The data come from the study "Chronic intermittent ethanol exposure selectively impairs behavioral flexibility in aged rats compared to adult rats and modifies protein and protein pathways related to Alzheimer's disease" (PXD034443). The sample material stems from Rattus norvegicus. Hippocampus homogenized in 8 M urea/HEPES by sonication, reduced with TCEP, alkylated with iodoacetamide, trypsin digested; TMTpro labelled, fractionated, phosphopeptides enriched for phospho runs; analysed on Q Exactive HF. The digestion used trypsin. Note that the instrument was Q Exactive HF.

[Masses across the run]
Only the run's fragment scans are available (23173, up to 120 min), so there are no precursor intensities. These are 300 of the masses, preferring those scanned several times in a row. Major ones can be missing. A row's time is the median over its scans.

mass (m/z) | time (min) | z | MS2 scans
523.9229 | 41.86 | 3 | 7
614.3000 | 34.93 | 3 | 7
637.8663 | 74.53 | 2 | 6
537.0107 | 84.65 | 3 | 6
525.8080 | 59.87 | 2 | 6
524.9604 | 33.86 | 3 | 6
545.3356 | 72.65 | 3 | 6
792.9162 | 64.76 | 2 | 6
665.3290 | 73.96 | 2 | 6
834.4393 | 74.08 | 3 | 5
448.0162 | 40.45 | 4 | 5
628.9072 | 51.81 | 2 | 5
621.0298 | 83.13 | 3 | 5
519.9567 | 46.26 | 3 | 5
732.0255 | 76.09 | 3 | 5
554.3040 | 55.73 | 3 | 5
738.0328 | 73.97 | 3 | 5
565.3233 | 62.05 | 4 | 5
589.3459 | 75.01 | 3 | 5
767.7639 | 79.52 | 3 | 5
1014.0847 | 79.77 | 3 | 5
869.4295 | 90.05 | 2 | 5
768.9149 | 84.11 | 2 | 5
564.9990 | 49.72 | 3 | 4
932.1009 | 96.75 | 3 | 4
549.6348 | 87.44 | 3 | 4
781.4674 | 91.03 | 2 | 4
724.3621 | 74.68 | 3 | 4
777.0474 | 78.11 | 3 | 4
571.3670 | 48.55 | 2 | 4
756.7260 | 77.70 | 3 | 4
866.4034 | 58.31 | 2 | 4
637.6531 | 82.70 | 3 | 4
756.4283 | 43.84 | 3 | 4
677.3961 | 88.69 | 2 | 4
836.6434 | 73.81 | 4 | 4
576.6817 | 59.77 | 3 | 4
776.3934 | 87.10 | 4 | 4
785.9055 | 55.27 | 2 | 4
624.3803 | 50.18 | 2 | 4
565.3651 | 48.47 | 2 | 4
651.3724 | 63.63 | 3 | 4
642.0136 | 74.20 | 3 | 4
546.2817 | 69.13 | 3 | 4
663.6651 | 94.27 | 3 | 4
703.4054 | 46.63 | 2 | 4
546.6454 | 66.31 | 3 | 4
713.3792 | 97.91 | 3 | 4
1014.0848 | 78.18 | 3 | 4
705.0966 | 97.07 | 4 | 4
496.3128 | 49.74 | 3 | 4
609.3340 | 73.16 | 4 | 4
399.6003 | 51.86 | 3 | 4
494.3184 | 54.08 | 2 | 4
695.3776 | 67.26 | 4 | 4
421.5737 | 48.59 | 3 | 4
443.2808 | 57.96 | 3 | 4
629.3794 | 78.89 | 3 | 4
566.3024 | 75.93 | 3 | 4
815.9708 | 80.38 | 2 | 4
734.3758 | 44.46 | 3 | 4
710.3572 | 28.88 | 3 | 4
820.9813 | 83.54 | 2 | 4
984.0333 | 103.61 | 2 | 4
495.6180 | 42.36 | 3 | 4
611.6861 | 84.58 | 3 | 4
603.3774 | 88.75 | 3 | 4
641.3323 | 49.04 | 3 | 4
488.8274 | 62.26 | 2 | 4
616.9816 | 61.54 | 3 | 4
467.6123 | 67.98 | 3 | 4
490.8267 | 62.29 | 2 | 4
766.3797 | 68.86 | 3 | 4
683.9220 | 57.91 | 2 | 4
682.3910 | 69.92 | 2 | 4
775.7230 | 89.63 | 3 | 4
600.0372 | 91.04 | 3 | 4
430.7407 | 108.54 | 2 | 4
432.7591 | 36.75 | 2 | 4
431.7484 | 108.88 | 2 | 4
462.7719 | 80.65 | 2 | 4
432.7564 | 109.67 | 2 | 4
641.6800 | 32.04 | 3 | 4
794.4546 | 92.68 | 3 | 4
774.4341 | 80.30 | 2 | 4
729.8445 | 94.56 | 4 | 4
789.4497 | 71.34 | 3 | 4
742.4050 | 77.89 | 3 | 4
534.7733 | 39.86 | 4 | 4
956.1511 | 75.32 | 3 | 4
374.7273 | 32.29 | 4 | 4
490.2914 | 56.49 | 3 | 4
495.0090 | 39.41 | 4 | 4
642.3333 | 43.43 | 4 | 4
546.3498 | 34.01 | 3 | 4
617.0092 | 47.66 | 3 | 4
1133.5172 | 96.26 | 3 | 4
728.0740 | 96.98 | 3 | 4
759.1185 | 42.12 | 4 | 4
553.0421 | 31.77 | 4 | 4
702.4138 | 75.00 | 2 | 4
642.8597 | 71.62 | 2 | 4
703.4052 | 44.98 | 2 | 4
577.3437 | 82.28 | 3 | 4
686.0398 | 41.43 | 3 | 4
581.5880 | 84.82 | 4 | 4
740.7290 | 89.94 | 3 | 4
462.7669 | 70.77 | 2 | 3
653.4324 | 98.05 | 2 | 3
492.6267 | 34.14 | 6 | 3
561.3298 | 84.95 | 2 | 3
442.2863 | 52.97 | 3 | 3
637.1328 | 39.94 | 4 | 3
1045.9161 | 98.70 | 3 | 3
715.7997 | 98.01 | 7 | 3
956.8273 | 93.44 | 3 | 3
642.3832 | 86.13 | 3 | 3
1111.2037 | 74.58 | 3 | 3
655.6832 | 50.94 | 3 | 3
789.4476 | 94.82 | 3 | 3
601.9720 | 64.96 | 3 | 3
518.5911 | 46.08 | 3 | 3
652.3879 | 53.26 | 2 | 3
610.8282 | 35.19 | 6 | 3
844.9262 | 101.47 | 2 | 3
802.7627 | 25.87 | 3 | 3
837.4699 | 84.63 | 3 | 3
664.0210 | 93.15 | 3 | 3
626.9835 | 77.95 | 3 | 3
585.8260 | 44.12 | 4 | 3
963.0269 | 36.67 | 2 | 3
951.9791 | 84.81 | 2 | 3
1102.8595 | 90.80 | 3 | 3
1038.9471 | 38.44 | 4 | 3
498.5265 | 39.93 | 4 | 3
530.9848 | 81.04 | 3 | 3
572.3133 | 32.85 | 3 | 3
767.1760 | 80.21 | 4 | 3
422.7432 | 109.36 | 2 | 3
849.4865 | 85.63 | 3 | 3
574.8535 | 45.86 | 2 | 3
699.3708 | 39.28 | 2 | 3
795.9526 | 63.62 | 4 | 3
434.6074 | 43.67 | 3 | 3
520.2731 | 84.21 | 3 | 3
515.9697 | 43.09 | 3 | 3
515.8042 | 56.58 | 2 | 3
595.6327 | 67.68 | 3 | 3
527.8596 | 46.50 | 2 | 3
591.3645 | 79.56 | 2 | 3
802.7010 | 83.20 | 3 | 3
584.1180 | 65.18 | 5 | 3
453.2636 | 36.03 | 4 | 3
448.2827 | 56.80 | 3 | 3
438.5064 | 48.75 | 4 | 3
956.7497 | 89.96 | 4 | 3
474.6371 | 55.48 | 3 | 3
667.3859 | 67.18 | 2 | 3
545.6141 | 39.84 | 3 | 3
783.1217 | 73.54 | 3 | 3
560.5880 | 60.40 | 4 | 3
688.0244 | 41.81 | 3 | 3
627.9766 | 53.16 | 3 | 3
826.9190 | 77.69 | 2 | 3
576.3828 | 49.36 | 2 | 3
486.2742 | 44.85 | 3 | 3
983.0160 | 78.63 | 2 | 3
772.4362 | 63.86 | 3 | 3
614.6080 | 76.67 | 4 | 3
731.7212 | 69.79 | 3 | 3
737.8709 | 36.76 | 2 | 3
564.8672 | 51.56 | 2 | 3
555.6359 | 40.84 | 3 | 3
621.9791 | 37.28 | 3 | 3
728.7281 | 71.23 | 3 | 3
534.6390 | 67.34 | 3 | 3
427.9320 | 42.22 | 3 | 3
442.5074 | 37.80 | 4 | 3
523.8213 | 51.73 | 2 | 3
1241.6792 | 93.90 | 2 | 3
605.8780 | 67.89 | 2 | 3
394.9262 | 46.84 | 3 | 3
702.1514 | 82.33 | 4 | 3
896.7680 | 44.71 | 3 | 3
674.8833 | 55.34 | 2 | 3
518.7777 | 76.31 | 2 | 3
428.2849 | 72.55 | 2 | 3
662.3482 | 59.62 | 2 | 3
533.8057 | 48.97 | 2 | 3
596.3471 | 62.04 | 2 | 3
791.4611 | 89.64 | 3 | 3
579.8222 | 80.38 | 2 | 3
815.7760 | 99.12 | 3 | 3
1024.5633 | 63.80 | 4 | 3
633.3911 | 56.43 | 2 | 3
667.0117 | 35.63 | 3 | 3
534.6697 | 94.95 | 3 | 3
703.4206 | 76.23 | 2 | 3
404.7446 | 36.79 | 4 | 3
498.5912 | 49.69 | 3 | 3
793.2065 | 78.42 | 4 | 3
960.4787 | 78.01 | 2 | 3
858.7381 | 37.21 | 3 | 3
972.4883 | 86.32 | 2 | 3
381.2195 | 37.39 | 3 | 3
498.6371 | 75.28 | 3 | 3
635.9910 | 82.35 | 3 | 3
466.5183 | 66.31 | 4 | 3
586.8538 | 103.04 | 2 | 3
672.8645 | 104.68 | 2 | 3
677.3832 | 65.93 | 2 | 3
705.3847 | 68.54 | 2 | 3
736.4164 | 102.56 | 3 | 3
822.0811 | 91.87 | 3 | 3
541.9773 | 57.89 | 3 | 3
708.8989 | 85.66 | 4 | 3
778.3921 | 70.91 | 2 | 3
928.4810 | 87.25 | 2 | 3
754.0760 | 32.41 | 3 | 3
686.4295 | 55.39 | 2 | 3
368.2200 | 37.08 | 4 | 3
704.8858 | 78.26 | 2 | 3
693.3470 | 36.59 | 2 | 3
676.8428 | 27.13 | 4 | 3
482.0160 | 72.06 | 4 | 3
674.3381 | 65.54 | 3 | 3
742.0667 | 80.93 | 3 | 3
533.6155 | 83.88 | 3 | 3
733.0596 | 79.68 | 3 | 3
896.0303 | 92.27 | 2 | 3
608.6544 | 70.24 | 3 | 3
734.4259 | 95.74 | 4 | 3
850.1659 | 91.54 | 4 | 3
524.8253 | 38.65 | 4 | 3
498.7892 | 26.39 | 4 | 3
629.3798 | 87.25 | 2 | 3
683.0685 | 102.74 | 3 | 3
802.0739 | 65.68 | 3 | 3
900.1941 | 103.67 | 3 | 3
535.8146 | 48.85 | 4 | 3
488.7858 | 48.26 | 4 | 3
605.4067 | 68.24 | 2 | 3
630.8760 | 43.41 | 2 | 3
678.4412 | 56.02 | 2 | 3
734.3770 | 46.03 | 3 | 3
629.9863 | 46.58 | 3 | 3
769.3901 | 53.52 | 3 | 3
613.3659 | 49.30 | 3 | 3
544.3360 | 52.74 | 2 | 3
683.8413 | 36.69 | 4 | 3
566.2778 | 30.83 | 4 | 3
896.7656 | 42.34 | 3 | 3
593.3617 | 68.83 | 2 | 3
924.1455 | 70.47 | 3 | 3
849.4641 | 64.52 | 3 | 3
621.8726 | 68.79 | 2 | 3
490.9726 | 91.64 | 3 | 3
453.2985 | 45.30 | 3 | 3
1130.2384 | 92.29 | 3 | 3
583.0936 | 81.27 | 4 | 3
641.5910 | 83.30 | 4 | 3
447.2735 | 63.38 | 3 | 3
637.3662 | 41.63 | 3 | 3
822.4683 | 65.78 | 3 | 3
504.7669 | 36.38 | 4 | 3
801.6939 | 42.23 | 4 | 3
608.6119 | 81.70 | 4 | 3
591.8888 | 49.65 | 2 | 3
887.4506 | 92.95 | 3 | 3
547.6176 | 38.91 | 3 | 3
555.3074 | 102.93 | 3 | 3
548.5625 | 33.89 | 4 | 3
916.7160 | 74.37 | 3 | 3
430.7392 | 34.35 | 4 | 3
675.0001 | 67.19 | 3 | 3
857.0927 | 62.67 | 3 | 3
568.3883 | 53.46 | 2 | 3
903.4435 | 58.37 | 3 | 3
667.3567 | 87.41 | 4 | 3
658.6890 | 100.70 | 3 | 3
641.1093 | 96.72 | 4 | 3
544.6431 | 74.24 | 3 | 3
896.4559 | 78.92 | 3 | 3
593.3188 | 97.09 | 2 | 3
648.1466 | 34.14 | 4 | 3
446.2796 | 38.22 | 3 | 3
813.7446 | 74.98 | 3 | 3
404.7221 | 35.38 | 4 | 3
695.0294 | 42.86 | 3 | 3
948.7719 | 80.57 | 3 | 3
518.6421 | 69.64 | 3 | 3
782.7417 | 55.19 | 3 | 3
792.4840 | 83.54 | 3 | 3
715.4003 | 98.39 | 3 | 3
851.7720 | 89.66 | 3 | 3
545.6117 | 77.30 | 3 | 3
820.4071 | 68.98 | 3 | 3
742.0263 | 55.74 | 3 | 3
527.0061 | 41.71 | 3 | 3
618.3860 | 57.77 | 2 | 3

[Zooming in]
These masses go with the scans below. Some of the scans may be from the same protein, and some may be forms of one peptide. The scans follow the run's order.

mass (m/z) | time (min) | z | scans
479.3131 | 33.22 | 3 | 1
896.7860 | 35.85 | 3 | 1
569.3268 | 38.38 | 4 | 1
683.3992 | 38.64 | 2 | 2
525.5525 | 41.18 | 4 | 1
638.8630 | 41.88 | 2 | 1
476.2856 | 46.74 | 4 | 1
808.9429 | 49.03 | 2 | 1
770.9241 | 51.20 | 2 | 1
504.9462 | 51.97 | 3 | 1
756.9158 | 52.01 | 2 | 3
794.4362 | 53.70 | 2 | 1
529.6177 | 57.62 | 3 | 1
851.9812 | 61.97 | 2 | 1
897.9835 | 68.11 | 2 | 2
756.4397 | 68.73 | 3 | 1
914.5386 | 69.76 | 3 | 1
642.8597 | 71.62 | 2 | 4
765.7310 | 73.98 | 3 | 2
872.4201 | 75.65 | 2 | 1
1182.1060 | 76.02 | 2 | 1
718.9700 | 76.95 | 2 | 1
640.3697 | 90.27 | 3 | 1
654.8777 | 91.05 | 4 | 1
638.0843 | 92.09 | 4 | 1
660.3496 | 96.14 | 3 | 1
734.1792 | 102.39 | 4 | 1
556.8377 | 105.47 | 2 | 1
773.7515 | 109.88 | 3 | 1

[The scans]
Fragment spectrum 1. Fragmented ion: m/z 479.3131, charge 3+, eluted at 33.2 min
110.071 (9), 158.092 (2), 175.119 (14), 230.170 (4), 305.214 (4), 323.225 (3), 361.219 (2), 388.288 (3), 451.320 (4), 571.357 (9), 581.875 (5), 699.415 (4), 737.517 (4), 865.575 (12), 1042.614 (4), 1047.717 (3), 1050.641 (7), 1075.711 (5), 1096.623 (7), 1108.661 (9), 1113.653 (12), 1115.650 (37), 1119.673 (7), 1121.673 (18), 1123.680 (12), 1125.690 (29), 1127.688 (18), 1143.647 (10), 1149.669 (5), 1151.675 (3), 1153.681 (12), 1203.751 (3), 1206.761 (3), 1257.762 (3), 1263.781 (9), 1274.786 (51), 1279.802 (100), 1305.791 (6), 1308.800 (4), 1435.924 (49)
Peak labels: 175.119 y1 +R; 361.219 y3 +SV; 571.357 y5 +PI; 699.415 y6 +Q; 737.517 b1 +[+304.2071]-K[+304.2071]; 865.575 b2 +Q; 1075.711 b4 +PI; 581.875 b5 2+ +S; 158.092 y1-NH3; 1047.717 a4; 1435.924 p; 305.214 tag ion
Suggested sequence: [+304.2071]-K[+304.2071]QPISVR - 0.90

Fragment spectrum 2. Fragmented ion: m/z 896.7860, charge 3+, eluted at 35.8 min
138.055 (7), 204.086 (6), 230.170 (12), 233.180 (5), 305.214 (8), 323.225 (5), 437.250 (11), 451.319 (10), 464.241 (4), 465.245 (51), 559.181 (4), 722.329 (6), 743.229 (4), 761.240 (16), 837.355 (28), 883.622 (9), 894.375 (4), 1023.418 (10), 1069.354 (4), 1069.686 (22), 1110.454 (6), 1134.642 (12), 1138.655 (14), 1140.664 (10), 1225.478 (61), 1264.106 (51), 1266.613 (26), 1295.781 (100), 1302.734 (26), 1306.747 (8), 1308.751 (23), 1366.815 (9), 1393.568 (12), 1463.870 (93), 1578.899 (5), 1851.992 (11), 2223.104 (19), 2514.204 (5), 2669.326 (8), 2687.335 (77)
Peak labels: 451.319 y1 +K[+304.2071]; 883.622 y2 +K[+304.2071]; 1069.686 y4 +GE; 1295.781 y6 +PE; 1366.815 y7 +A; 1463.870 y8 +P; 1578.899 y9 +D; 1851.992 y12 +GES; 465.245 b1 +[+304.2071]-C[+57.0215]; 722.329 b3 +PC[+57.0215]; 837.355 b4 +D; 894.375 b5 +G; 1023.418 b6 +E; 1110.454 b7 +S; 1225.478 b8 +D; 1393.568 b10 +PA; 437.250 a1; 559.181 internal PC[+57.0215]DGE; 305.214 tag ion
Suggested sequence: [+304.2071]-C[+57.0215]PC[+57.0215]DGESDPAPEGEK[+304.2071]K[+304.2071] - 0.99

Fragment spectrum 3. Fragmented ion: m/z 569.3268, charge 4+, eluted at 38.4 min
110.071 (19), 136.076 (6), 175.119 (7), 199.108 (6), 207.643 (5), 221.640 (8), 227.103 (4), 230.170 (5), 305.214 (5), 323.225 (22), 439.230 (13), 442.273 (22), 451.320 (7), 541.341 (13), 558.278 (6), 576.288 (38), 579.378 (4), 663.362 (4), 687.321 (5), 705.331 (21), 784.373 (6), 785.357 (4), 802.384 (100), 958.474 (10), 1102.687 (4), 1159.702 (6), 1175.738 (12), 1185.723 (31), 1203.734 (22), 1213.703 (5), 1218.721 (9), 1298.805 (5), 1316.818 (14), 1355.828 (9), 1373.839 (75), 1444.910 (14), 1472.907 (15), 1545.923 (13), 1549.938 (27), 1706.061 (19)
Peak labels: no assignments
Suggested sequence: no reliable match

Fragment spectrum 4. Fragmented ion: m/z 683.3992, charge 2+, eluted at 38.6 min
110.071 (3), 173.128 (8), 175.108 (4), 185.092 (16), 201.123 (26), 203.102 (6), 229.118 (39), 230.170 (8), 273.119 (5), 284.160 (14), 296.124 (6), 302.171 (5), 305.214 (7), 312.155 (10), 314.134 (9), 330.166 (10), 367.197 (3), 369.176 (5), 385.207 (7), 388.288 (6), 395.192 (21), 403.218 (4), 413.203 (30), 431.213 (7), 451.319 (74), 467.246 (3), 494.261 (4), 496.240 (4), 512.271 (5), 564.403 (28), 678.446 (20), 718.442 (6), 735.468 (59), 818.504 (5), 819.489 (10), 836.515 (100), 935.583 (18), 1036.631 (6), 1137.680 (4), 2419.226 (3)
Peak labels: 451.319 y1 +K[+304.2071]; 564.403 y2 +I; 678.446 y3 +N; 735.468 y4 +G; 836.515 y5 +T; 935.583 y6 +V; 1036.631 y7 +T; 1137.680 y8 +T; 229.118 b2 +VE; 330.166 b3 +T; 431.213 b4 +T; 718.442 y4-NH3; 818.504 y5-H2O; 819.489 y5-NH3; 312.155 b3-H2O; 413.203 b4-H2O; 512.271 b5-H2O; 201.123 a2; 302.171 a3; 403.218 a4; 175.108 internal TT-CO; 185.092 internal TT-H2O; 203.102 internal TT; 273.119 internal TGN; 305.214 tag ion
Suggested sequence: VETTVTGNIK[+304.2071] - 0.99

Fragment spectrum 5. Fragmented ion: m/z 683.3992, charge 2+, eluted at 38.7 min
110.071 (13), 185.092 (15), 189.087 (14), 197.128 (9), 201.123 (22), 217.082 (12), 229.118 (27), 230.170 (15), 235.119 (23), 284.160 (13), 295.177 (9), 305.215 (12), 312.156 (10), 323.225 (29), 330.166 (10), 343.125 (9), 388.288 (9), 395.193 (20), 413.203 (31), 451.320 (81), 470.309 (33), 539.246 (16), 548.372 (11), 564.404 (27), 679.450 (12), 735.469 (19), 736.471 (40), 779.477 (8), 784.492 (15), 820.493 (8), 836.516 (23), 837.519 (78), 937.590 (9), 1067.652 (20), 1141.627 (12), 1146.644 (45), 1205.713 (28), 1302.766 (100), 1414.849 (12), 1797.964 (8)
Same precursor as scan 4 and at about the same time. Shared peaks include scan 4's b2, b3, y1, y2, y4 and y5.
Peak labels: 451.320 y1 +K[+304.2071]; 564.404 y2 +I; 735.469 y4 +GN; 836.516 y5 +T; 229.118 b2 +VE; 330.166 b3 +T; 312.156 b3-H2O; 413.203 b4-H2O; 201.123 a2; 305.215 tag ion
Suggested sequence: VETTVTGNIK[+304.2071] - 0.99

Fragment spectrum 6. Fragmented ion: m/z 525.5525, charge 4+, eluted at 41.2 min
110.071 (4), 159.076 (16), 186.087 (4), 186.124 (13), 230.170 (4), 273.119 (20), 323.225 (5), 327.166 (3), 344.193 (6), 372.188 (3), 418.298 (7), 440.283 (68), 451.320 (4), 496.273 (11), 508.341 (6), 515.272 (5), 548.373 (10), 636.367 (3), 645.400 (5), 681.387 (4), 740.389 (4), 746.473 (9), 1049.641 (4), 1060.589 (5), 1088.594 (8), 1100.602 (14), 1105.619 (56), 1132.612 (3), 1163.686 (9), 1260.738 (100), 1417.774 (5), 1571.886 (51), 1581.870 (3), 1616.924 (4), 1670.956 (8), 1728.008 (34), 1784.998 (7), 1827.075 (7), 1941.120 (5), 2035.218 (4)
Peak labels: 451.320 y1 +K[+304.2071]; 548.373 y2 +P; 746.473 y4 +PT; 1049.641 y6 +FR; 1163.686 y7 +N; 1260.738 y8 +P; 515.272 internal PNFR
Suggested sequence: [+304.2071]-SANVYPNFRPTPK[+304.2071] - 0.98

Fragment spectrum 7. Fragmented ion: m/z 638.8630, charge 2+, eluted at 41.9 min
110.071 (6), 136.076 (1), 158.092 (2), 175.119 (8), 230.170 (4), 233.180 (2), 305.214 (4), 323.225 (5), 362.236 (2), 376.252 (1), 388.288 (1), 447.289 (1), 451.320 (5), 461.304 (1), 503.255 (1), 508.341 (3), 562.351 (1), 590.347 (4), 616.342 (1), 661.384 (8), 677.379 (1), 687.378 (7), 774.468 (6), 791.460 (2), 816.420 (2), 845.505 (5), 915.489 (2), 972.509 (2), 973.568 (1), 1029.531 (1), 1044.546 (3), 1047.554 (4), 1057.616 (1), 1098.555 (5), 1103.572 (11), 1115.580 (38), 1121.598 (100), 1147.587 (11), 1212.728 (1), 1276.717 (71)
Peak labels: 175.119 y1 +R; 503.255 y4 +AQE; 616.342 y5 +L; 687.378 y6 +A; 816.420 y7 +E; 915.489 y8 +V; 362.236 b1 +[+304.2071]-G; 461.304 b2 +V; 590.347 b3 +E; 661.384 b4 +A; 774.468 b5 +L; 845.505 b6 +A; 973.568 b7 +Q; 158.092 y1-NH3; 562.351 a3; 1276.717 p; 305.214 tag ion
Suggested sequence: [+304.2071]-GVEALAQER - 0.99

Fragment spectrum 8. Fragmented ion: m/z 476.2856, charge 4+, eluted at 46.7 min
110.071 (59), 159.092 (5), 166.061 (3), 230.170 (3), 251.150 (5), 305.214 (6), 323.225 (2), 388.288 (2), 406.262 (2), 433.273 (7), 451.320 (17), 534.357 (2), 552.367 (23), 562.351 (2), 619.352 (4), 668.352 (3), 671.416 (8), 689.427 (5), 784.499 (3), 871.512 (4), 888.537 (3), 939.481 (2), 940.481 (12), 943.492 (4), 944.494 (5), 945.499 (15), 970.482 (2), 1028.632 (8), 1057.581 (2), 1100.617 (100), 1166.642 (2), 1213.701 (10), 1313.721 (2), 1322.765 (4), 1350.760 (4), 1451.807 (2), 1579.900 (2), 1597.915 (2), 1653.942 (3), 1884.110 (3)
Peak labels: 451.320 y1 +K[+304.2071]; 552.367 y2 +T; 689.427 y3 +H; 433.273 b1 +[+304.2071]-Q; 619.352 b2 +W; 888.537 b4 +LR; 1100.617 b6 +PD; 1213.701 b7 +I; 1350.760 b8 +H; 1451.807 b9 +T; 534.357 y2-H2O; 671.416 y3-H2O; 784.499 y4-H2O; 871.512 b4-NH3; 1322.765 a8; 251.150 internal IH; 110.071 H immonium; 159.092 W immonium; 305.214 tag ion
Suggested sequence: [+304.2071]-QWLRPDIHTK[+304.2071] - 0.99

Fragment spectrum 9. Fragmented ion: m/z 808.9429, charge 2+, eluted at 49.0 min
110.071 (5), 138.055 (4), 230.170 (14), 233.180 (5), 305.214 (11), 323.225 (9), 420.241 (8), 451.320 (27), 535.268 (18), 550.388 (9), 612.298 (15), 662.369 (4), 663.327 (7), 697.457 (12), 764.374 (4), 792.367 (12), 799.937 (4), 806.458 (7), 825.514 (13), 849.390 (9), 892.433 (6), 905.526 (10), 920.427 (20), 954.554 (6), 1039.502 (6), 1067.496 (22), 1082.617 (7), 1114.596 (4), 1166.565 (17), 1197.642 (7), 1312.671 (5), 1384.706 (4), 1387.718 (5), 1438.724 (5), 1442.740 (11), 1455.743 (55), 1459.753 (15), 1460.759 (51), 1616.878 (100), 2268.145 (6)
Peak labels: 451.320 y1 +K[+304.2071]; 550.388 y2 +V; 697.457 y3 +F; 825.514 y5 +GA; 954.554 y6 +E; 1082.617 y7 +Q; 1197.642 y8 +D; 420.241 b1 +[+304.2071]-D; 535.268 b2 +D; 663.327 b3 +Q; 792.367 b4 +E; 849.390 b5 +G; 920.427 b6 +A; 1067.496 b7 +F; 1166.565 b8 +V; 764.374 a4; 892.433 a6; 1039.502 a7; 799.937 p-H2O 2+; 1616.878 p; 305.214 tag ion
Suggested sequence: [+304.2071]-DDQEGAFVK[+304.2071] - 0.99

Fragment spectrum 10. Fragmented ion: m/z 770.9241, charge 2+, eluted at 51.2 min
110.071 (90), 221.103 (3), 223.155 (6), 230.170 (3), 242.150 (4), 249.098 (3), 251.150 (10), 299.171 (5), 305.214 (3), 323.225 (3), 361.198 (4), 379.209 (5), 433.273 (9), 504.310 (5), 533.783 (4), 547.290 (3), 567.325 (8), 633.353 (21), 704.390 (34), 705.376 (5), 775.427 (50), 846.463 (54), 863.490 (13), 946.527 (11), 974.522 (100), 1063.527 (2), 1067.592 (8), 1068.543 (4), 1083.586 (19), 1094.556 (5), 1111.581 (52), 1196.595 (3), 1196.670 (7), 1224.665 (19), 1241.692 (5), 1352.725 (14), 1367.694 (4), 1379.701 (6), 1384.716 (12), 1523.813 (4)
Peak labels: 567.325 y5; 433.273 b1 +[+304.2071]-Q; 504.310 b2 +A; 633.353 b3 +E; 704.390 b4 +A; 775.427 b5 +A; 846.463 b6 +A; 974.522 b7 +Q; 1111.581 b8 +H; 1224.665 b9 +L; 1352.725 b10 +Q; 705.376 b11 2+ +G; 299.171 y3-H2O; 1094.556 b8-NH3; 547.290 b8-H2O 2+; 946.527 a7; 1083.586 a8; 1196.670 a9; 223.155 internal HL-CO; 242.150 internal LQ; 251.150 internal HL; 379.209 internal QHL; 110.071 H immonium; 305.214 tag ion
Suggested sequence: [+304.2071]-QAEAAAQHLQGL - 0.99

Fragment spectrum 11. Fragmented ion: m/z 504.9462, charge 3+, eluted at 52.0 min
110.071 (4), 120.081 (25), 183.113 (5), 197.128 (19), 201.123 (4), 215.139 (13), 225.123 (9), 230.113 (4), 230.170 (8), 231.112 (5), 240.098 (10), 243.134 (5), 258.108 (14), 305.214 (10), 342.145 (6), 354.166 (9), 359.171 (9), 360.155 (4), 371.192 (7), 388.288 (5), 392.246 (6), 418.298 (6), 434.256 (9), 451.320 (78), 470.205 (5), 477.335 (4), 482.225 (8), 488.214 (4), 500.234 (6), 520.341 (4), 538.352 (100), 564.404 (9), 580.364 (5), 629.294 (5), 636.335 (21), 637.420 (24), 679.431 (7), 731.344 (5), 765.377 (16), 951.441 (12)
Peak labels: 451.320 y1 +K[+304.2071]; 538.352 y2 +S; 637.420 y3 +V; 243.134 b2 +EL; 500.234 b4 +EQ; 520.341 y2-H2O; 225.123 b2-H2O; 354.166 b3-H2O; 482.225 b4-H2O; 629.294 b5-H2O; 215.139 a2; 230.113 internal TQ; 240.098 internal EQ-H2O; 258.108 internal EQ; 371.192 internal LEQ; 120.081 F immonium; 305.214 tag ion
Suggested sequence: ELEQFTQVSK[+304.2071] - 0.99

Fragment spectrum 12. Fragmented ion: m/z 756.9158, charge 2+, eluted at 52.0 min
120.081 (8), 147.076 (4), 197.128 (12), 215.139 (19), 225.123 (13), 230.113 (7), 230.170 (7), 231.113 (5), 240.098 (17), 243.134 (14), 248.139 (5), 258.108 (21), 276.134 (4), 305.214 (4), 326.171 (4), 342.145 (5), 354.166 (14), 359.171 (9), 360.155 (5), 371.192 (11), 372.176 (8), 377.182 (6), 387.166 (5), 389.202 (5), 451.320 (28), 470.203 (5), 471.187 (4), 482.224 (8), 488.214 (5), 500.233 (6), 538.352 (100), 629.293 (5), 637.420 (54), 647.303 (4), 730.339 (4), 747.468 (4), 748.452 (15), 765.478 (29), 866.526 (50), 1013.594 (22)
The same neutral mass as scan 11, in a different charge state and at about the same time. Recurring here: scan 11's b2, b4, y1, y2 and y3.
Peak labels: 451.320 y1 +K[+304.2071]; 538.352 y2 +S; 637.420 y3 +V; 765.478 y4 +Q; 866.526 y5 +T; 1013.594 y6 +F; 243.134 b2 +EL; 372.176 b3 +E; 500.233 b4 +Q; 647.303 b5 +F; 747.468 y4-H2O; 748.452 y4-NH3; 225.123 b2-H2O; 354.166 b3-H2O; 482.224 b4-H2O; 629.293 b5-H2O; 730.339 b6-H2O; 215.139 a2; 230.113 internal TQ; 240.098 internal EQ-H2O; 248.139 internal QF-CO; 258.108 internal EQ; 276.134 internal QF; 359.171 internal QFT-H2O; 371.192 internal LEQ; 377.182 internal QFT; 120.081 F immonium; 305.214 tag ion
Suggested sequence: ELEQFTQVSK[+304.2071] - 0.99

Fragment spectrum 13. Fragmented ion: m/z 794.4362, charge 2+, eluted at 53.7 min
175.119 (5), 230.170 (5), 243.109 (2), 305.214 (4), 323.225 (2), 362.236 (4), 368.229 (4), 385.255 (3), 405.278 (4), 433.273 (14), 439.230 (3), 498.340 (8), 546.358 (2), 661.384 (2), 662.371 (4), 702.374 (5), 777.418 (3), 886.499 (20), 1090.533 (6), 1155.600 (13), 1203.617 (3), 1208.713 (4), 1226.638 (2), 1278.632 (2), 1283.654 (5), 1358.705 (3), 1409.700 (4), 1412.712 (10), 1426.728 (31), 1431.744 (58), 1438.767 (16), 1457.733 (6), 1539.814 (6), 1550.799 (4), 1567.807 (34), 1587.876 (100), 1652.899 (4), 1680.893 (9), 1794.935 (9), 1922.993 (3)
Peak labels: 175.119 y1 +R; 385.255 y3 +PL; 498.340 y4 +L; 886.499 y8; 1155.600 y11 +PGD; 1226.638 y12 +A; 362.236 b1 +[+304.2071]-G; 433.273 b2 +A; 702.374 b5 +PGD; 1090.533 b9; 1203.617 b10 +L; 368.229 y3-NH3; 405.278 a2; 305.214 tag ion
Suggested sequence: [+304.2071]-GAPGDTSAELPLR - 0.99

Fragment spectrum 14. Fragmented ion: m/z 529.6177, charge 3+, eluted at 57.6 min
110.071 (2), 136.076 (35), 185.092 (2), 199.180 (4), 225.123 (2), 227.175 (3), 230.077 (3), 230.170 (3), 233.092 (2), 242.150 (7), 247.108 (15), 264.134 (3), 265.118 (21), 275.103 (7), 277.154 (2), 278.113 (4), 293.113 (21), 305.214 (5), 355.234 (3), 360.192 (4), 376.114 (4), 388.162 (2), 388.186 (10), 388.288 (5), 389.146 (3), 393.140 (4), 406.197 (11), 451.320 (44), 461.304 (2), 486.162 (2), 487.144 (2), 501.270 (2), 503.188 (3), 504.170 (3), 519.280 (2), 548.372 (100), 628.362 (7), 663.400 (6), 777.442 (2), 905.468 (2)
Peak labels: 451.320 y1 +K[+304.2071]; 548.372 y2 +P; 663.400 y3 +D; 777.442 y4 +N; 293.113 b2 +EY; 406.197 b3 +L; 519.280 b4 +L; 275.103 b2-H2O; 388.186 b3-H2O; 501.270 b4-H2O; 265.118 a2; 199.180 internal LL-CO; 227.175 internal LL; 230.077 internal ND; 242.150 internal LQ; 277.154 internal YL; 278.113 internal YN; 355.234 internal LLQ; 393.140 internal YND; 136.076 Y immonium; 305.214 tag ion
Suggested sequence: EYLLQYNDPK[+304.2071] - 0.99

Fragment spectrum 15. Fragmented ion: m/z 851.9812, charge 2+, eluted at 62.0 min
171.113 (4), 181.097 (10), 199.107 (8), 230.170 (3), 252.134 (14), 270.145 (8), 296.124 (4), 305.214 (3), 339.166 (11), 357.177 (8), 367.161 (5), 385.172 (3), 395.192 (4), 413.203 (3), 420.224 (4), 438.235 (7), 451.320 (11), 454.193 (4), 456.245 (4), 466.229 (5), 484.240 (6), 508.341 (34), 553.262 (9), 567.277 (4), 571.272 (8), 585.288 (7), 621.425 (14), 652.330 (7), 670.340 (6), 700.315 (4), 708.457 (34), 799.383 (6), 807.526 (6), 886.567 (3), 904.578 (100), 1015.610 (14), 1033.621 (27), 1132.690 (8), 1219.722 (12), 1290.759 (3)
Peak labels: 451.320 y1 +K[+304.2071]; 508.341 y2 +G; 621.425 y3 +L; 708.457 y4 +S; 807.526 y5 +V; 904.578 y6 +P; 1033.621 y7 +E; 1132.690 y8 +V; 1219.722 y9 +S; 1290.759 y10 +A; 413.203 b4; 484.240 b5 +A; 571.272 b6 +S; 670.340 b7 +V; 799.383 b8 +E; 886.567 y6-H2O; 1015.610 y7-H2O; 395.192 b4-H2O; 466.229 b5-H2O; 553.262 b6-H2O; 652.330 b7-H2O; 456.245 a5; 171.113 internal LG; 181.097 internal PT-H2O; 199.107 internal PT; 252.134 internal PTA-H2O; 270.145 internal PTA; 357.177 internal PTAS; 385.172 internal DPTA; 585.288 internal PTASVE; 305.214 tag ion
Suggested sequence: VDPTASVEPVSLGK[+304.2071] - 0.99

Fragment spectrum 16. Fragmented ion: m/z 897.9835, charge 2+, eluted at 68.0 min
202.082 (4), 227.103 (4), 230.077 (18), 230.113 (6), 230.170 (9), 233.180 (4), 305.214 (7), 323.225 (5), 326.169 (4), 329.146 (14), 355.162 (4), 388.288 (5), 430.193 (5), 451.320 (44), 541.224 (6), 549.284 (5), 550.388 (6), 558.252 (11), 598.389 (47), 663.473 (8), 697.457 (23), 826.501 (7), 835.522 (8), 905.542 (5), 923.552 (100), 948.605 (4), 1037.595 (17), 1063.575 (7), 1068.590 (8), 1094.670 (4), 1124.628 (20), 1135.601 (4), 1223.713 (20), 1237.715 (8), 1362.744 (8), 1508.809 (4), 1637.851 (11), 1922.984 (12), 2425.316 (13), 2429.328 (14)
Peak labels: 451.320 y1 +K[+304.2071]; 598.389 y2 +F; 697.457 y3 +V; 826.501 y4 +E; 923.552 y5 +P; 1037.595 y6 +N; 1124.628 y7 +S; 1237.715 y8 +L; 230.077 b2 +ND; 329.146 b3 +V; 430.193 b4 +T; 558.252 b6 +GA; 905.542 y5-H2O; 541.224 b6-NH3; 202.082 a2; 227.103 internal PE; 230.113 internal TGA; 326.169 internal PEV; 305.214 tag ion
Suggested sequence: NDVTGALSNPEVFK[+304.2071] - 0.99

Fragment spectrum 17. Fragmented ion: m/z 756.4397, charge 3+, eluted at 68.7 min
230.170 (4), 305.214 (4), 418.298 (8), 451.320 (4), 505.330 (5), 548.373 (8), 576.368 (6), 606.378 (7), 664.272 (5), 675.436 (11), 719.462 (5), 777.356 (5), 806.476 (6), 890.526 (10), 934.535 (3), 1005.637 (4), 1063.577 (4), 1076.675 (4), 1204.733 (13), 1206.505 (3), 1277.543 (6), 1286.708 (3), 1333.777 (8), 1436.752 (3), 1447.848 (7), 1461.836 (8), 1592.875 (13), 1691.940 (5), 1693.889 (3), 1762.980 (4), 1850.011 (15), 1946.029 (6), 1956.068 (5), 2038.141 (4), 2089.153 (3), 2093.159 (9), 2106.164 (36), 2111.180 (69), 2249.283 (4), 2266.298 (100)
Peak labels: 451.320 y1 +K[+304.2071]; 548.373 y2 +P; 1005.637 y6; 1076.675 y7 +A; 1204.733 y9 +GA; 1333.777 y10 +E; 1461.836 y11 +Q; 1592.875 y12 +M; 1691.940 y13 +V; 1762.980 y14 +A; 1850.011 y15 +S; 418.298 b1 +[+304.2071]-I; 505.330 b2 +S; 576.368 b3 +A; 675.436 b4 +V; 806.476 b5 +M; 934.535 b6 +Q; 1063.577 b7 +E; 305.214 tag ion
Suggested sequence: [+304.2071]-ISAVMQEGAASLTRPK[+304.2071] - 0.99

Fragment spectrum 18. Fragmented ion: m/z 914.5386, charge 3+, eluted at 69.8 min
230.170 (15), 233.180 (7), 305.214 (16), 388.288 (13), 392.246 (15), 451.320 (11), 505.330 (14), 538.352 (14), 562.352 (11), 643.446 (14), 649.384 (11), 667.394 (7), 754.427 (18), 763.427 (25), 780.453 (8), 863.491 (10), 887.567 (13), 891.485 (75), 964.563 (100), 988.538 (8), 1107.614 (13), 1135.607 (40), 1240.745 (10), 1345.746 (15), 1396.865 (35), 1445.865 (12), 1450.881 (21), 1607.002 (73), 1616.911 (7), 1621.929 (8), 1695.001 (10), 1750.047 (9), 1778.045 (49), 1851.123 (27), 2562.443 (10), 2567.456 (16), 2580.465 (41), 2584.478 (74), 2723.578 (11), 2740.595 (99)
Peak labels: 451.320 y1 +K[+304.2071]; 538.352 y2 +S; 667.394 y3 +E; 754.427 y4 +S; 964.563 y6 +PL; 1396.865 y7 +K[+304.2071]; 1607.002 y9 +PI; 1851.123 y11 +PF; 392.246 b1 +[+304.2071]-S; 505.330 b2 +I; 562.352 b3 +G; 649.384 b4 +S; 763.427 b5 +N; 891.485 b6 +Q; 988.538 b7 +P; 1135.607 b8 +F; 1345.746 b10 +PI; 1778.045 b11 +K[+304.2071]; 863.491 a6; 1107.614 a8; 1750.047 a11; 643.446 internal PIK[+304.2071]; 887.567 internal PFPIK[+304.2071]; 305.214 tag ion
Suggested sequence: [+304.2071]-SIGSNQPFPIK[+304.2071]PLSESK[+304.2071] - 0.99

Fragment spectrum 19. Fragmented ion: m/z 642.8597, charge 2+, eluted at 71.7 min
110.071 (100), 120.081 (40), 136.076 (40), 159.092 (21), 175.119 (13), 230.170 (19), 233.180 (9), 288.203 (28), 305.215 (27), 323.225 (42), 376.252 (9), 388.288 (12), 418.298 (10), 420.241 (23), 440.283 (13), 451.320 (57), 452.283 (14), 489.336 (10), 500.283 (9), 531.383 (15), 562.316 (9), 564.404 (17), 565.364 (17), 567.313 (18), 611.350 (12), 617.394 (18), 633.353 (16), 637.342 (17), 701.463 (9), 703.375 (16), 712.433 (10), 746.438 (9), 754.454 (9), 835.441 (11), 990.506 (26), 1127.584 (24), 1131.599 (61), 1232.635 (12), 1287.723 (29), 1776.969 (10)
Peak labels: no assignments
Suggested sequence: none found

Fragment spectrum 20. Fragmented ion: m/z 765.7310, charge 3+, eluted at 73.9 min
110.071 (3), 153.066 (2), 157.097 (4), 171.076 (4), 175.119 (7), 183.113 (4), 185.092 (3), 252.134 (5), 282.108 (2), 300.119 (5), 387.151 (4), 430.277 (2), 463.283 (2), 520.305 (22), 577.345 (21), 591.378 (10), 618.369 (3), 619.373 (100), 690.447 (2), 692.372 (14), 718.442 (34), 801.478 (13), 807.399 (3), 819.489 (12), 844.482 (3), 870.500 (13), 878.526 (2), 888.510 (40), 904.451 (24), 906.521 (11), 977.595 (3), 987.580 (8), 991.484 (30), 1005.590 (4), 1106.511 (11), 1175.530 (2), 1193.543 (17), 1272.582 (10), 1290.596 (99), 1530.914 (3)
Peak labels: 175.119 y1 +R; 430.277 y4 +AAL; 577.345 y5 +F; 692.372 y6 +D; 807.399 y7 +D; 904.451 y8 +P; 991.484 y9 +S; 1106.511 y10 +D; 1193.543 y11 +S; 1290.596 y12 +P; 463.283 b2 +[+304.2071]-GT; 520.305 b3 +G; 619.373 b4 +V; 718.442 b5 +V; 819.489 b6 +T; 906.521 b7 +S; 1005.590 b8 +V; 1175.530 y11-H2O; 1272.582 y12-H2O; 801.478 b6-H2O; 888.510 b7-H2O; 987.580 b8-H2O; 591.378 a4; 690.447 a5; 878.526 a7; 977.595 a8; 157.097 internal GV; 185.092 internal PS; 282.108 internal PSD-H2O; 300.119 internal PSD; 387.151 internal PSDS
Suggested sequence: [+304.2071]-GTGVVTSVPSDSPDDFAALR - 0.99

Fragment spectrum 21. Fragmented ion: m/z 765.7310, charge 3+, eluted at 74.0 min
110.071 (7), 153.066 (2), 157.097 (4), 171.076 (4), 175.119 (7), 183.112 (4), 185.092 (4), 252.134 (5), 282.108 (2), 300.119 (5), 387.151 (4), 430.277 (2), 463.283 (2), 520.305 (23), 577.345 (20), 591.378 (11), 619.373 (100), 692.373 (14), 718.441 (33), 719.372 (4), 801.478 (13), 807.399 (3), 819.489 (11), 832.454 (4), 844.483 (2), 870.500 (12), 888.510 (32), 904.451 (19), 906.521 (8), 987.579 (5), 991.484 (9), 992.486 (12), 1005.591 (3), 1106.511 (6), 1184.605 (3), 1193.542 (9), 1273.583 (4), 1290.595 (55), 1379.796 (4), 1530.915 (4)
Same precursor as scan 20 and at about the same time. Shared peaks include scan 20's y5, y6, y7, y8, y9, y10, y11 and y12.
Peak labels: 175.119 y1 +R; 430.277 y4 +AAL; 577.345 y5 +F; 692.373 y6 +D; 807.399 y7 +D; 904.451 y8 +P; 991.484 y9 +S; 1106.511 y10 +D; 1193.542 y11 +S; 1290.595 y12 +P; 463.283 b2 +[+304.2071]-GT; 520.305 b3 +G; 619.373 b4 +V; 718.441 b5 +V; 819.489 b6 +T; 906.521 b7 +S; 1005.591 b8 +V; 801.478 b6-H2O; 888.510 b7-H2O; 987.579 b8-H2O; 591.378 a4; 157.097 internal GV; 185.092 internal PS; 282.108 internal PSD-H2O; 300.119 internal PSD; 387.151 internal PSDS
Suggested sequence: [+304.2071]-GTGVVTSVPSDSPDDFAALR - 0.99

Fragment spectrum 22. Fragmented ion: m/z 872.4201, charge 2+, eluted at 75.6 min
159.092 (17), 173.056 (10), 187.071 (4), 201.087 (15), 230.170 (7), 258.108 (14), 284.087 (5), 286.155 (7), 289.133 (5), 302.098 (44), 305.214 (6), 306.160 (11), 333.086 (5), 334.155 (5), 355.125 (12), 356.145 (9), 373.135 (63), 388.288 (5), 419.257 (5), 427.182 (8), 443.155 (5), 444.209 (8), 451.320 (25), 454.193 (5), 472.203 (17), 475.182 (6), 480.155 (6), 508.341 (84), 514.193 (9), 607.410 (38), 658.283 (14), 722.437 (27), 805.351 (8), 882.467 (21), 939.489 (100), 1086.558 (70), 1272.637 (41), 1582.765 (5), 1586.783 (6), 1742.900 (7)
Peak labels: 451.320 y1 +K[+304.2071]; 508.341 y2 +G; 607.410 y3 +V; 722.437 y4 +D; 882.467 y5 +C[+57.0215]; 939.489 y6 +G; 1086.558 y7 +F; 1272.637 y8 +W; 173.056 b2 +DG; 302.098 b3 +E; 373.135 b4 +A; 472.203 b5 +V; 658.283 b6 +W; 805.351 b7 +F; 284.087 b3-H2O; 355.125 b4-H2O; 454.193 b5-H2O; 444.209 a5; 187.071 internal GE; 201.087 internal EA; 258.108 internal GEA; 286.155 internal VW; 306.160 internal WF-CO; 333.086 internal GC[+57.0215]D; 334.155 internal WF; 480.155 internal FGC[+57.0215]D; 159.092 W immonium; 305.214 tag ion
Suggested sequence: DGEAVWFGC[+57.0215]DVGK[+304.2071] - 0.99

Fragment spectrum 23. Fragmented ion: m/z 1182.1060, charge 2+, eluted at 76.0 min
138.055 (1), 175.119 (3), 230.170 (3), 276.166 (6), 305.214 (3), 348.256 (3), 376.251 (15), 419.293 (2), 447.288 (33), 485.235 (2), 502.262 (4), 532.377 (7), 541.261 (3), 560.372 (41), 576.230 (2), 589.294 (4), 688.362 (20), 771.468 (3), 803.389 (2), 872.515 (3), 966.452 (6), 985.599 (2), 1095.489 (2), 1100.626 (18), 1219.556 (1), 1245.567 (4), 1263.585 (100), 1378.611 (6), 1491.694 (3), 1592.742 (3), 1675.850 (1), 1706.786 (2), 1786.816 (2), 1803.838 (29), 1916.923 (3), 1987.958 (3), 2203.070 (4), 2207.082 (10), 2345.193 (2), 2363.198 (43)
Peak labels: 175.119 y1 +R; 276.166 y2 +T; 502.262 y4 +PE; 589.294 y5 +S; 688.362 y6 +V; 803.389 y7 +D; 966.452 y8 +Y; 1095.489 y9 +E; 1263.585 y11 +PA; 1378.611 y12 +D; 1491.694 y13 +L; 1592.742 y14 +T; 1706.786 y15 +N; 1803.838 y16 +P; 1916.923 y17 +L; 1987.958 y18 +A; 376.251 b1 +[+304.2071]-A; 447.288 b2 +A; 560.372 b3 +L; 771.468 b5 +PN; 872.515 b6 +T; 985.599 b7 +L; 1100.626 b8 +D; 1675.850 b13; 485.235 y4-NH3; 1245.567 y11-H2O; 1786.816 y16-NH3; 348.256 a1; 419.293 a2; 532.377 a3; 2363.198 p; 541.261 internal PNTLD; 576.230 internal PAEYD; 305.214 tag ion
Suggested sequence: [+304.2071]-AALPNTLDPAEYDVSPETR - 0.99

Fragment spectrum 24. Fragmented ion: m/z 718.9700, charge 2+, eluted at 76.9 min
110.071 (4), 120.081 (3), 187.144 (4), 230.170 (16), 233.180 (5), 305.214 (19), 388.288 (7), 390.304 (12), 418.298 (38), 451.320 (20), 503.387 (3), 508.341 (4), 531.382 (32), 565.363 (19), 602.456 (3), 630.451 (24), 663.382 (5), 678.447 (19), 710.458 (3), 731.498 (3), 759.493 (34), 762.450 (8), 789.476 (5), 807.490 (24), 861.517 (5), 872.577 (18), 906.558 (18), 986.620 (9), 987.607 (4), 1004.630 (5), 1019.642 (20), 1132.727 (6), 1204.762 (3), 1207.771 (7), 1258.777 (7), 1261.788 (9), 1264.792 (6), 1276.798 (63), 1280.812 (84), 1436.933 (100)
Peak labels: 451.320 y1 +K[+304.2071]; 565.363 y2 +N; 678.447 y3 +L; 807.490 y4 +E; 906.558 y5 +V; 1019.642 y6 +L; 418.298 b1 +[+304.2071]-L; 531.382 b2 +L; 630.451 b3 +V; 759.493 b4 +E; 872.577 b5 +L; 986.620 b6 +N; 789.476 y4-H2O; 390.304 a1; 503.387 a2; 602.456 a3; 731.498 a4; 710.458 p-NH3 2+; 1436.933 p; 305.214 tag ion
Suggested sequence: [+304.2071]-LLVELNK[+304.2071] - 0.99

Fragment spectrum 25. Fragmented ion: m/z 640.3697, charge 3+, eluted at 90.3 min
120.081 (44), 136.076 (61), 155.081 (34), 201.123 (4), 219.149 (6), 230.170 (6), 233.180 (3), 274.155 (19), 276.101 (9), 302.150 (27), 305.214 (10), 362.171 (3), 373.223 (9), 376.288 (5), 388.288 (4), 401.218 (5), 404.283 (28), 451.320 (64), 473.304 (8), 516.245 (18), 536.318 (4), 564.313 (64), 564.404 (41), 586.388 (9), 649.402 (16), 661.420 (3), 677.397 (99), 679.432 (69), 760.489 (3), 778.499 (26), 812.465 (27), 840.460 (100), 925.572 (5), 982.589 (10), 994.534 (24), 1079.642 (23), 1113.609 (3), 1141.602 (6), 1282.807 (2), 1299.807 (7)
Peak labels: 451.320 y1 +K[+304.2071]; 564.404 y2 +L; 679.432 y3 +D; 778.499 y4 +V; 925.572 y5 +F; 982.589 y6 +G; 1079.642 y7 +P; 404.283 b1 +[+304.2071]-V; 564.313 b2 +C[+57.0215]; 677.397 b3 +L; 840.460 b4 +Y; 994.534 b6 +PG; 1141.602 b7 +F; 661.420 y3-H2O; 760.489 y4-H2O; 376.288 a1; 536.318 a2; 649.402 a3; 812.465 a4; 1113.609 a7; 155.081 internal PG; 302.150 internal PGF; 362.171 internal FVD; 401.218 internal PGFV; 516.245 internal PGFVD; 120.081 F immonium; 136.076 Y immonium; 305.214 tag ion
Suggested sequence: [+304.2071]-VC[+57.0215]LYPGFVDLK[+304.2071] - 0.99

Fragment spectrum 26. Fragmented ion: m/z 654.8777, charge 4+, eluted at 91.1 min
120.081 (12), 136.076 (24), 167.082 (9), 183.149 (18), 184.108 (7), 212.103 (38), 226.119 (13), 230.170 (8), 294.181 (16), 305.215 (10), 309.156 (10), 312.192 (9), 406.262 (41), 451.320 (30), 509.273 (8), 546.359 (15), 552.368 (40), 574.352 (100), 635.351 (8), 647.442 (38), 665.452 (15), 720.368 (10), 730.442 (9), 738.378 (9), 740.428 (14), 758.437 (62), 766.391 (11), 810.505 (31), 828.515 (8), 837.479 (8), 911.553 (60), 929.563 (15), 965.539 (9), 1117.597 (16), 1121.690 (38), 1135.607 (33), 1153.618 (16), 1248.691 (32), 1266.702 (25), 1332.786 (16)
Peak labels: no assignments
Suggested sequence: unassigned

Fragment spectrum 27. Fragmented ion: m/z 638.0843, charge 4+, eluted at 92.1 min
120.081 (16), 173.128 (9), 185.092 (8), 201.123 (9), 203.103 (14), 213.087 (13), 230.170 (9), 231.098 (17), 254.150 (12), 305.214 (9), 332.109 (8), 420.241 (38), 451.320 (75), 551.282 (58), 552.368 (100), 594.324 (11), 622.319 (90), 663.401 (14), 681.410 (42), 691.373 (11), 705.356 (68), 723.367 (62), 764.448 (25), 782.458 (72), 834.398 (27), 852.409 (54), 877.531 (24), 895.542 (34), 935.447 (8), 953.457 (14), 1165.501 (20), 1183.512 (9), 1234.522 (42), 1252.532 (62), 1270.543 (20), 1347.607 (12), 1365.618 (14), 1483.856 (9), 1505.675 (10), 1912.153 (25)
Peak labels: 451.320 y1 +K[+304.2071]; 552.368 y2 +T; 681.410 y3 +E; 782.458 y4 +T; 895.542 y5 +L; 420.241 b1 +[+304.2071]-D; 551.282 b2 +M; 622.319 b3 +A; 723.367 b4 +T; 852.409 b5 +E; 953.457 b6 +T; 1183.512 b8 +DD; 1270.543 b9 +S; 663.401 y3-H2O; 764.448 y4-H2O; 877.531 y5-H2O; 705.356 b4-H2O; 834.398 b5-H2O; 935.447 b6-H2O; 1165.501 b8-H2O; 1252.532 b9-H2O; 1365.618 b10-H2O; 594.324 a3; 173.128 internal SL-CO; 201.123 internal SL; 203.103 internal TE-CO; 213.087 internal TE-H2O; 231.098 internal TE; 332.109 internal TDD; 305.214 tag ion
Suggested sequence: [+304.2071]-DMATETDDSLASILTETK[+304.2071] - 0.99

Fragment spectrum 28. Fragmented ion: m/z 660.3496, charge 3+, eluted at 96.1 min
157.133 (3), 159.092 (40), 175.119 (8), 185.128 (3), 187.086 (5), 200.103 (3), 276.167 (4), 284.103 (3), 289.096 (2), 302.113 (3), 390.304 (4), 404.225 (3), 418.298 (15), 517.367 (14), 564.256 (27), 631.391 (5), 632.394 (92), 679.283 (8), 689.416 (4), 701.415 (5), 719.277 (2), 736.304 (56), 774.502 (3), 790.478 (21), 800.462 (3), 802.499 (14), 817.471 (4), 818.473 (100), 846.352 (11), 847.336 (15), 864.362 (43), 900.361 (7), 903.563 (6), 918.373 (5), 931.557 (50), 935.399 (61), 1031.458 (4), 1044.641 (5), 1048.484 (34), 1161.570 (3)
Peak labels: 175.119 y1 +R; 276.167 y2 +T; 404.225 y3 +Q; 564.256 y4 +C[+57.0215]; 679.283 y5 +D; 736.304 y6 +G; 864.362 y7 +Q; 935.399 y8 +A; 1048.484 y9 +L; 1161.570 y10 +L; 418.298 b1 +[+304.2071]-L; 517.367 b2 +V; 632.394 b3 +D; 818.473 b4 +W; 931.557 b5 +L; 1044.641 b6 +L; 719.277 y6-NH3; 846.352 y7-H2O; 847.336 y7-NH3; 918.373 y8-NH3; 1031.458 y9-NH3; 800.462 b4-H2O; 390.304 a1; 790.478 a4; 903.563 a5; 157.133 internal LA-CO; 185.128 internal LA; 200.103 internal AQ; 289.096 internal C[+57.0215]Q; 302.113 internal DW; 159.092 W immonium
Suggested sequence: [+304.2071]-LVDWLLAQGDC[+57.0215]QTR - 0.99

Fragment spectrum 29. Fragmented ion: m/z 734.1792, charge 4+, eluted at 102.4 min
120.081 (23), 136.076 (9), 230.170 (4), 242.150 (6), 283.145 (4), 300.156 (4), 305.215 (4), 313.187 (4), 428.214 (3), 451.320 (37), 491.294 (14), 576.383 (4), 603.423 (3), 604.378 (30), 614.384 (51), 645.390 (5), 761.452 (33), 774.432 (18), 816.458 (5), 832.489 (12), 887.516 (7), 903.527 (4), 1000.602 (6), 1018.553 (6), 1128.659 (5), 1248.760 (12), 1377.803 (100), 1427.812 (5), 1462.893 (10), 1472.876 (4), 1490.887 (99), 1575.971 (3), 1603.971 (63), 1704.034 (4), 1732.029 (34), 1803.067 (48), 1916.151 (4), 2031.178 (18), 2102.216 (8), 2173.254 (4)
Peak labels: 451.320 y1 +K[+304.2071]; 614.384 y2 +Y; 761.452 y3 +F; 832.489 y4 +A; 903.527 y5 +A; 1018.553 y6 +D; 491.294 b1 +[+304.2071]-W; 604.378 b2 +I; 816.458 b4 +PD; 1248.760 b5 +K[+304.2071]; 1377.803 b6 +E; 1490.887 b7 +I; 1603.971 b8 +L; 1732.029 b9 +Q; 1803.067 b10 +A; 1916.151 b11 +L; 2031.178 b12 +D; 2102.216 b13 +A; 2173.254 b14 +A; 1472.876 b7-H2O; 576.383 a2; 1462.893 a7; 1575.971 a8; 1704.034 a9; 242.150 internal LQ; 300.156 internal ALD; 313.187 internal LQA; 428.214 internal QALD; 645.390 internal PDK[+304.2071]; 774.432 internal PDK[+304.2071]E; 887.516 internal PDK[+304.2071]EI; 1000.602 internal PDK[+304.2071]EIL; 120.081 F immonium; 136.076 Y immonium; 305.215 tag ion
Suggested sequence: [+304.2071]-WIPDK[+304.2071]EILQALDAAFYK[+304.2071] - 0.99

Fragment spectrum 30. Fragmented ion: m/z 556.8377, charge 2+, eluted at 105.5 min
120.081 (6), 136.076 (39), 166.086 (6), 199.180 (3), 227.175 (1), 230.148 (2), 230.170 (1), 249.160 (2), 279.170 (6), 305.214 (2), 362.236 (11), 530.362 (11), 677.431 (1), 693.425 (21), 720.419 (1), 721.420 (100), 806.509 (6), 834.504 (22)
Peak labels: 166.086 y1 +F; 279.170 y2 +L; 362.236 b1 +[+304.2071]-G; 721.420 b4 +PVY; 834.504 b5 +L; 530.362 a3; 693.425 a4; 806.509 a5; 199.180 internal LL-CO; 227.175 internal LL; 120.081 F immonium; 136.076 Y immonium; 305.214 tag ion
Suggested sequence: [+304.2071]-GPVYLLF - 0.45; alternatively [+304.2071]-GPVYLIF - 0.45
The sequence fits with Ile and with Leu.

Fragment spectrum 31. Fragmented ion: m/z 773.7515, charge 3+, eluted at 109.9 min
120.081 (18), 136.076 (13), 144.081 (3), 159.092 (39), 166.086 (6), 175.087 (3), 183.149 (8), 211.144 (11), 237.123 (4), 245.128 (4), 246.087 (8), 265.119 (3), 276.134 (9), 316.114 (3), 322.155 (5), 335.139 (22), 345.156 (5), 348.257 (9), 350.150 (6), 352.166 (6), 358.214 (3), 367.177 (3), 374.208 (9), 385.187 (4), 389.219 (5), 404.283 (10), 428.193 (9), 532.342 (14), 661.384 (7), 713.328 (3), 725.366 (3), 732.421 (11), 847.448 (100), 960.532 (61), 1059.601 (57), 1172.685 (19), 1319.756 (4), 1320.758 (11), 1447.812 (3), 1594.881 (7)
Peak labels: 166.086 y1 +F; 352.166 y2 +W; 725.366 y5 +PLY; 404.283 b1 +[+304.2071]-V; 532.342 b2 +Q; 661.384 b3 +E; 732.421 b4 +A; 847.448 b5 +D; 960.532 b6 +L; 1059.601 b7 +V; 1172.685 b8 +I; 1319.756 b9 +F; 1447.812 b10 +Q; 1594.881 b11 +F; 183.149 internal PL-CO; 211.144 internal PL; 245.128 internal FP; 276.134 internal FQ; 316.114 internal EAD; 322.155 internal YW-CO; 350.150 internal YW; 358.214 internal FPL; 374.208 internal PLY; 389.219 internal IFQ; 120.081 F immonium; 136.076 Y immonium; 159.092 W immonium
Suggested sequence: [+304.2071]-VQEADLVIFQFPLYWF - 0.99

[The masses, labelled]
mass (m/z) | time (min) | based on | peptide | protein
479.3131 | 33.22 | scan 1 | [+304.2071]-K[+304.2071]QPISVR | Tdrkh
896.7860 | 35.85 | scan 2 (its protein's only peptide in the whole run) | [+304.2071]-C[+57.0215]PC[+57.0215]DGESDPAPEGEK[+304.2071]K[+304.2071] | Zdhhc6 (rests on one peptide)
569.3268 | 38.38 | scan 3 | unknown | -
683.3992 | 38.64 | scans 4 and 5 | VETTVTGNIK[+304.2071] | Gprin1
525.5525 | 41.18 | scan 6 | [+304.2071]-SANVYPNFRPTPK[+304.2071] | Ndufb4
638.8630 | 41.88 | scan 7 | [+304.2071]-GVEALAQER | Fcsk
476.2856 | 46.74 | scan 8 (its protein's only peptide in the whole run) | [+304.2071]-QWLRPDIHTK[+304.2071] | Zfp483 (rests on one peptide)
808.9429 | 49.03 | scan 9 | [+304.2071]-DDQEGAFVK[+304.2071] | Blmh
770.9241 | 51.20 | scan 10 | [+304.2071]-QAEAAAQHLQGL | Ttyh1
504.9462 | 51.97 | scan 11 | ELEQFTQVSK[+304.2071] | Ndufb10
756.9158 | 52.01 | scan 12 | ELEQFTQVSK[+304.2071] | Ndufb10
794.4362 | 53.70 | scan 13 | [+304.2071]-GAPGDTSAELPLR | Alkbh3
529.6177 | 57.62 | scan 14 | EYLLQYNDPK[+304.2071] | Ndufb4
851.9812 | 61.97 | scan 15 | VDPTASVEPVSLGK[+304.2071] | Gprin1
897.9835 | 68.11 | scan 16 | NDVTGALSNPEVFK[+304.2071] | Nqo2
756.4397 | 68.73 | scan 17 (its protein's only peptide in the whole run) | [+304.2071]-ISAVMQEGAASLTRPK[+304.2071] | Arhgap32 (rests on one peptide)
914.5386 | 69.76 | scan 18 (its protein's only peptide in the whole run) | [+304.2071]-SIGSNQPFPIK[+304.2071]PLSESK[+304.2071] | Zdhhc20 (rests on one peptide)
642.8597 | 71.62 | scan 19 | unknown | -
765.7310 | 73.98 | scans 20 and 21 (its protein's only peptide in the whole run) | [+304.2071]-GTGVVTSVPSDSPDDFAALR | Lars1 (rests on one peptide)
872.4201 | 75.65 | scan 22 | DGEAVWFGC[+57.0215]DVGK[+304.2071] | Blmh
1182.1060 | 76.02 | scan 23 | [+304.2071]-AALPNTLDPAEYDVSPETR | Ndufb4
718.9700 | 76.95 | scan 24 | [+304.2071]-LLVELNK[+304.2071] | Prex1
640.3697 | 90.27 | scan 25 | [+304.2071]-VC[+57.0215]LYPGFVDLK[+304.2071] | Alkbh3
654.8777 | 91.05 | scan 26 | unknown | -
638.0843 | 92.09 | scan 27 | [+304.2071]-DMATETDDSLASILTETK[+304.2071] | Tdrkh
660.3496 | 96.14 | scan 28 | [+304.2071]-LVDWLLAQGDC[+57.0215]QTR | Prex1
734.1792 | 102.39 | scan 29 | [+304.2071]-WIPDK[+304.2071]EILQALDAAFYK[+304.2071] | Ro60
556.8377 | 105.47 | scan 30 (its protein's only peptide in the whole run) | [+304.2071]-GPVYLLF (I or L uncertain) | Ythdf2 (rests on one peptide)
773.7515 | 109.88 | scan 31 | [+304.2071]-VQEADLVIFQFPLYWF | Nqo2

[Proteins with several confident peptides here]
- Scans 1 and 27: 2 peptides of Tudor and KH domain-containing protein (Tdrkh, A6K2Q7). These scans cover residues 215-221 and 511-528 of its 560 residues.
- Scans 4, 5 and 15: 2 peptides of G protein-regulated inducer of neurite outgrowth 1 (Gprin1, A0A8I6AJM0). These scans cover residues 391-400 and 584-597 of its 914 residues.
- Scans 6, 14 and 23: 3 peptides of NADH dehydrogenase [ubiquinone] 1 beta subcomplex subunit 4 (Ndufb4, A0A8I5ZPY8). These scans cover residues 12-30, 46-55 and 73-85 of its 163 residues.
- Scans 9 and 22: 2 peptides of Bleomycin hydrolase (Blmh, P70645). These scans cover residues 318-330 and 383-391 of its 454 residues.
- Scans 13 and 25: 2 peptides of Alpha-ketoglutarate-dependent dioxygenase alkB homolog 3 (Alkbh3, Q5XIC8). These scans cover residues 90-100 and 283-295 of its 295 residues.
- Scans 16 and 31: 2 peptides of Ribosyldihydronicotinamide dehydrogenase [quinone] (Nqo2, Q6AY80). These scans cover residues 54-67 and 92-107 of its 231 residues.
- Scans 24 and 28: 2 peptides of Phosphatidylinositol 3,4,5-trisphosphate-dependent Rac exchanger 1 protein (Prex1, A0A8I6GLR6). These scans cover residues 153-159 and 543-556 of its 1646 residues.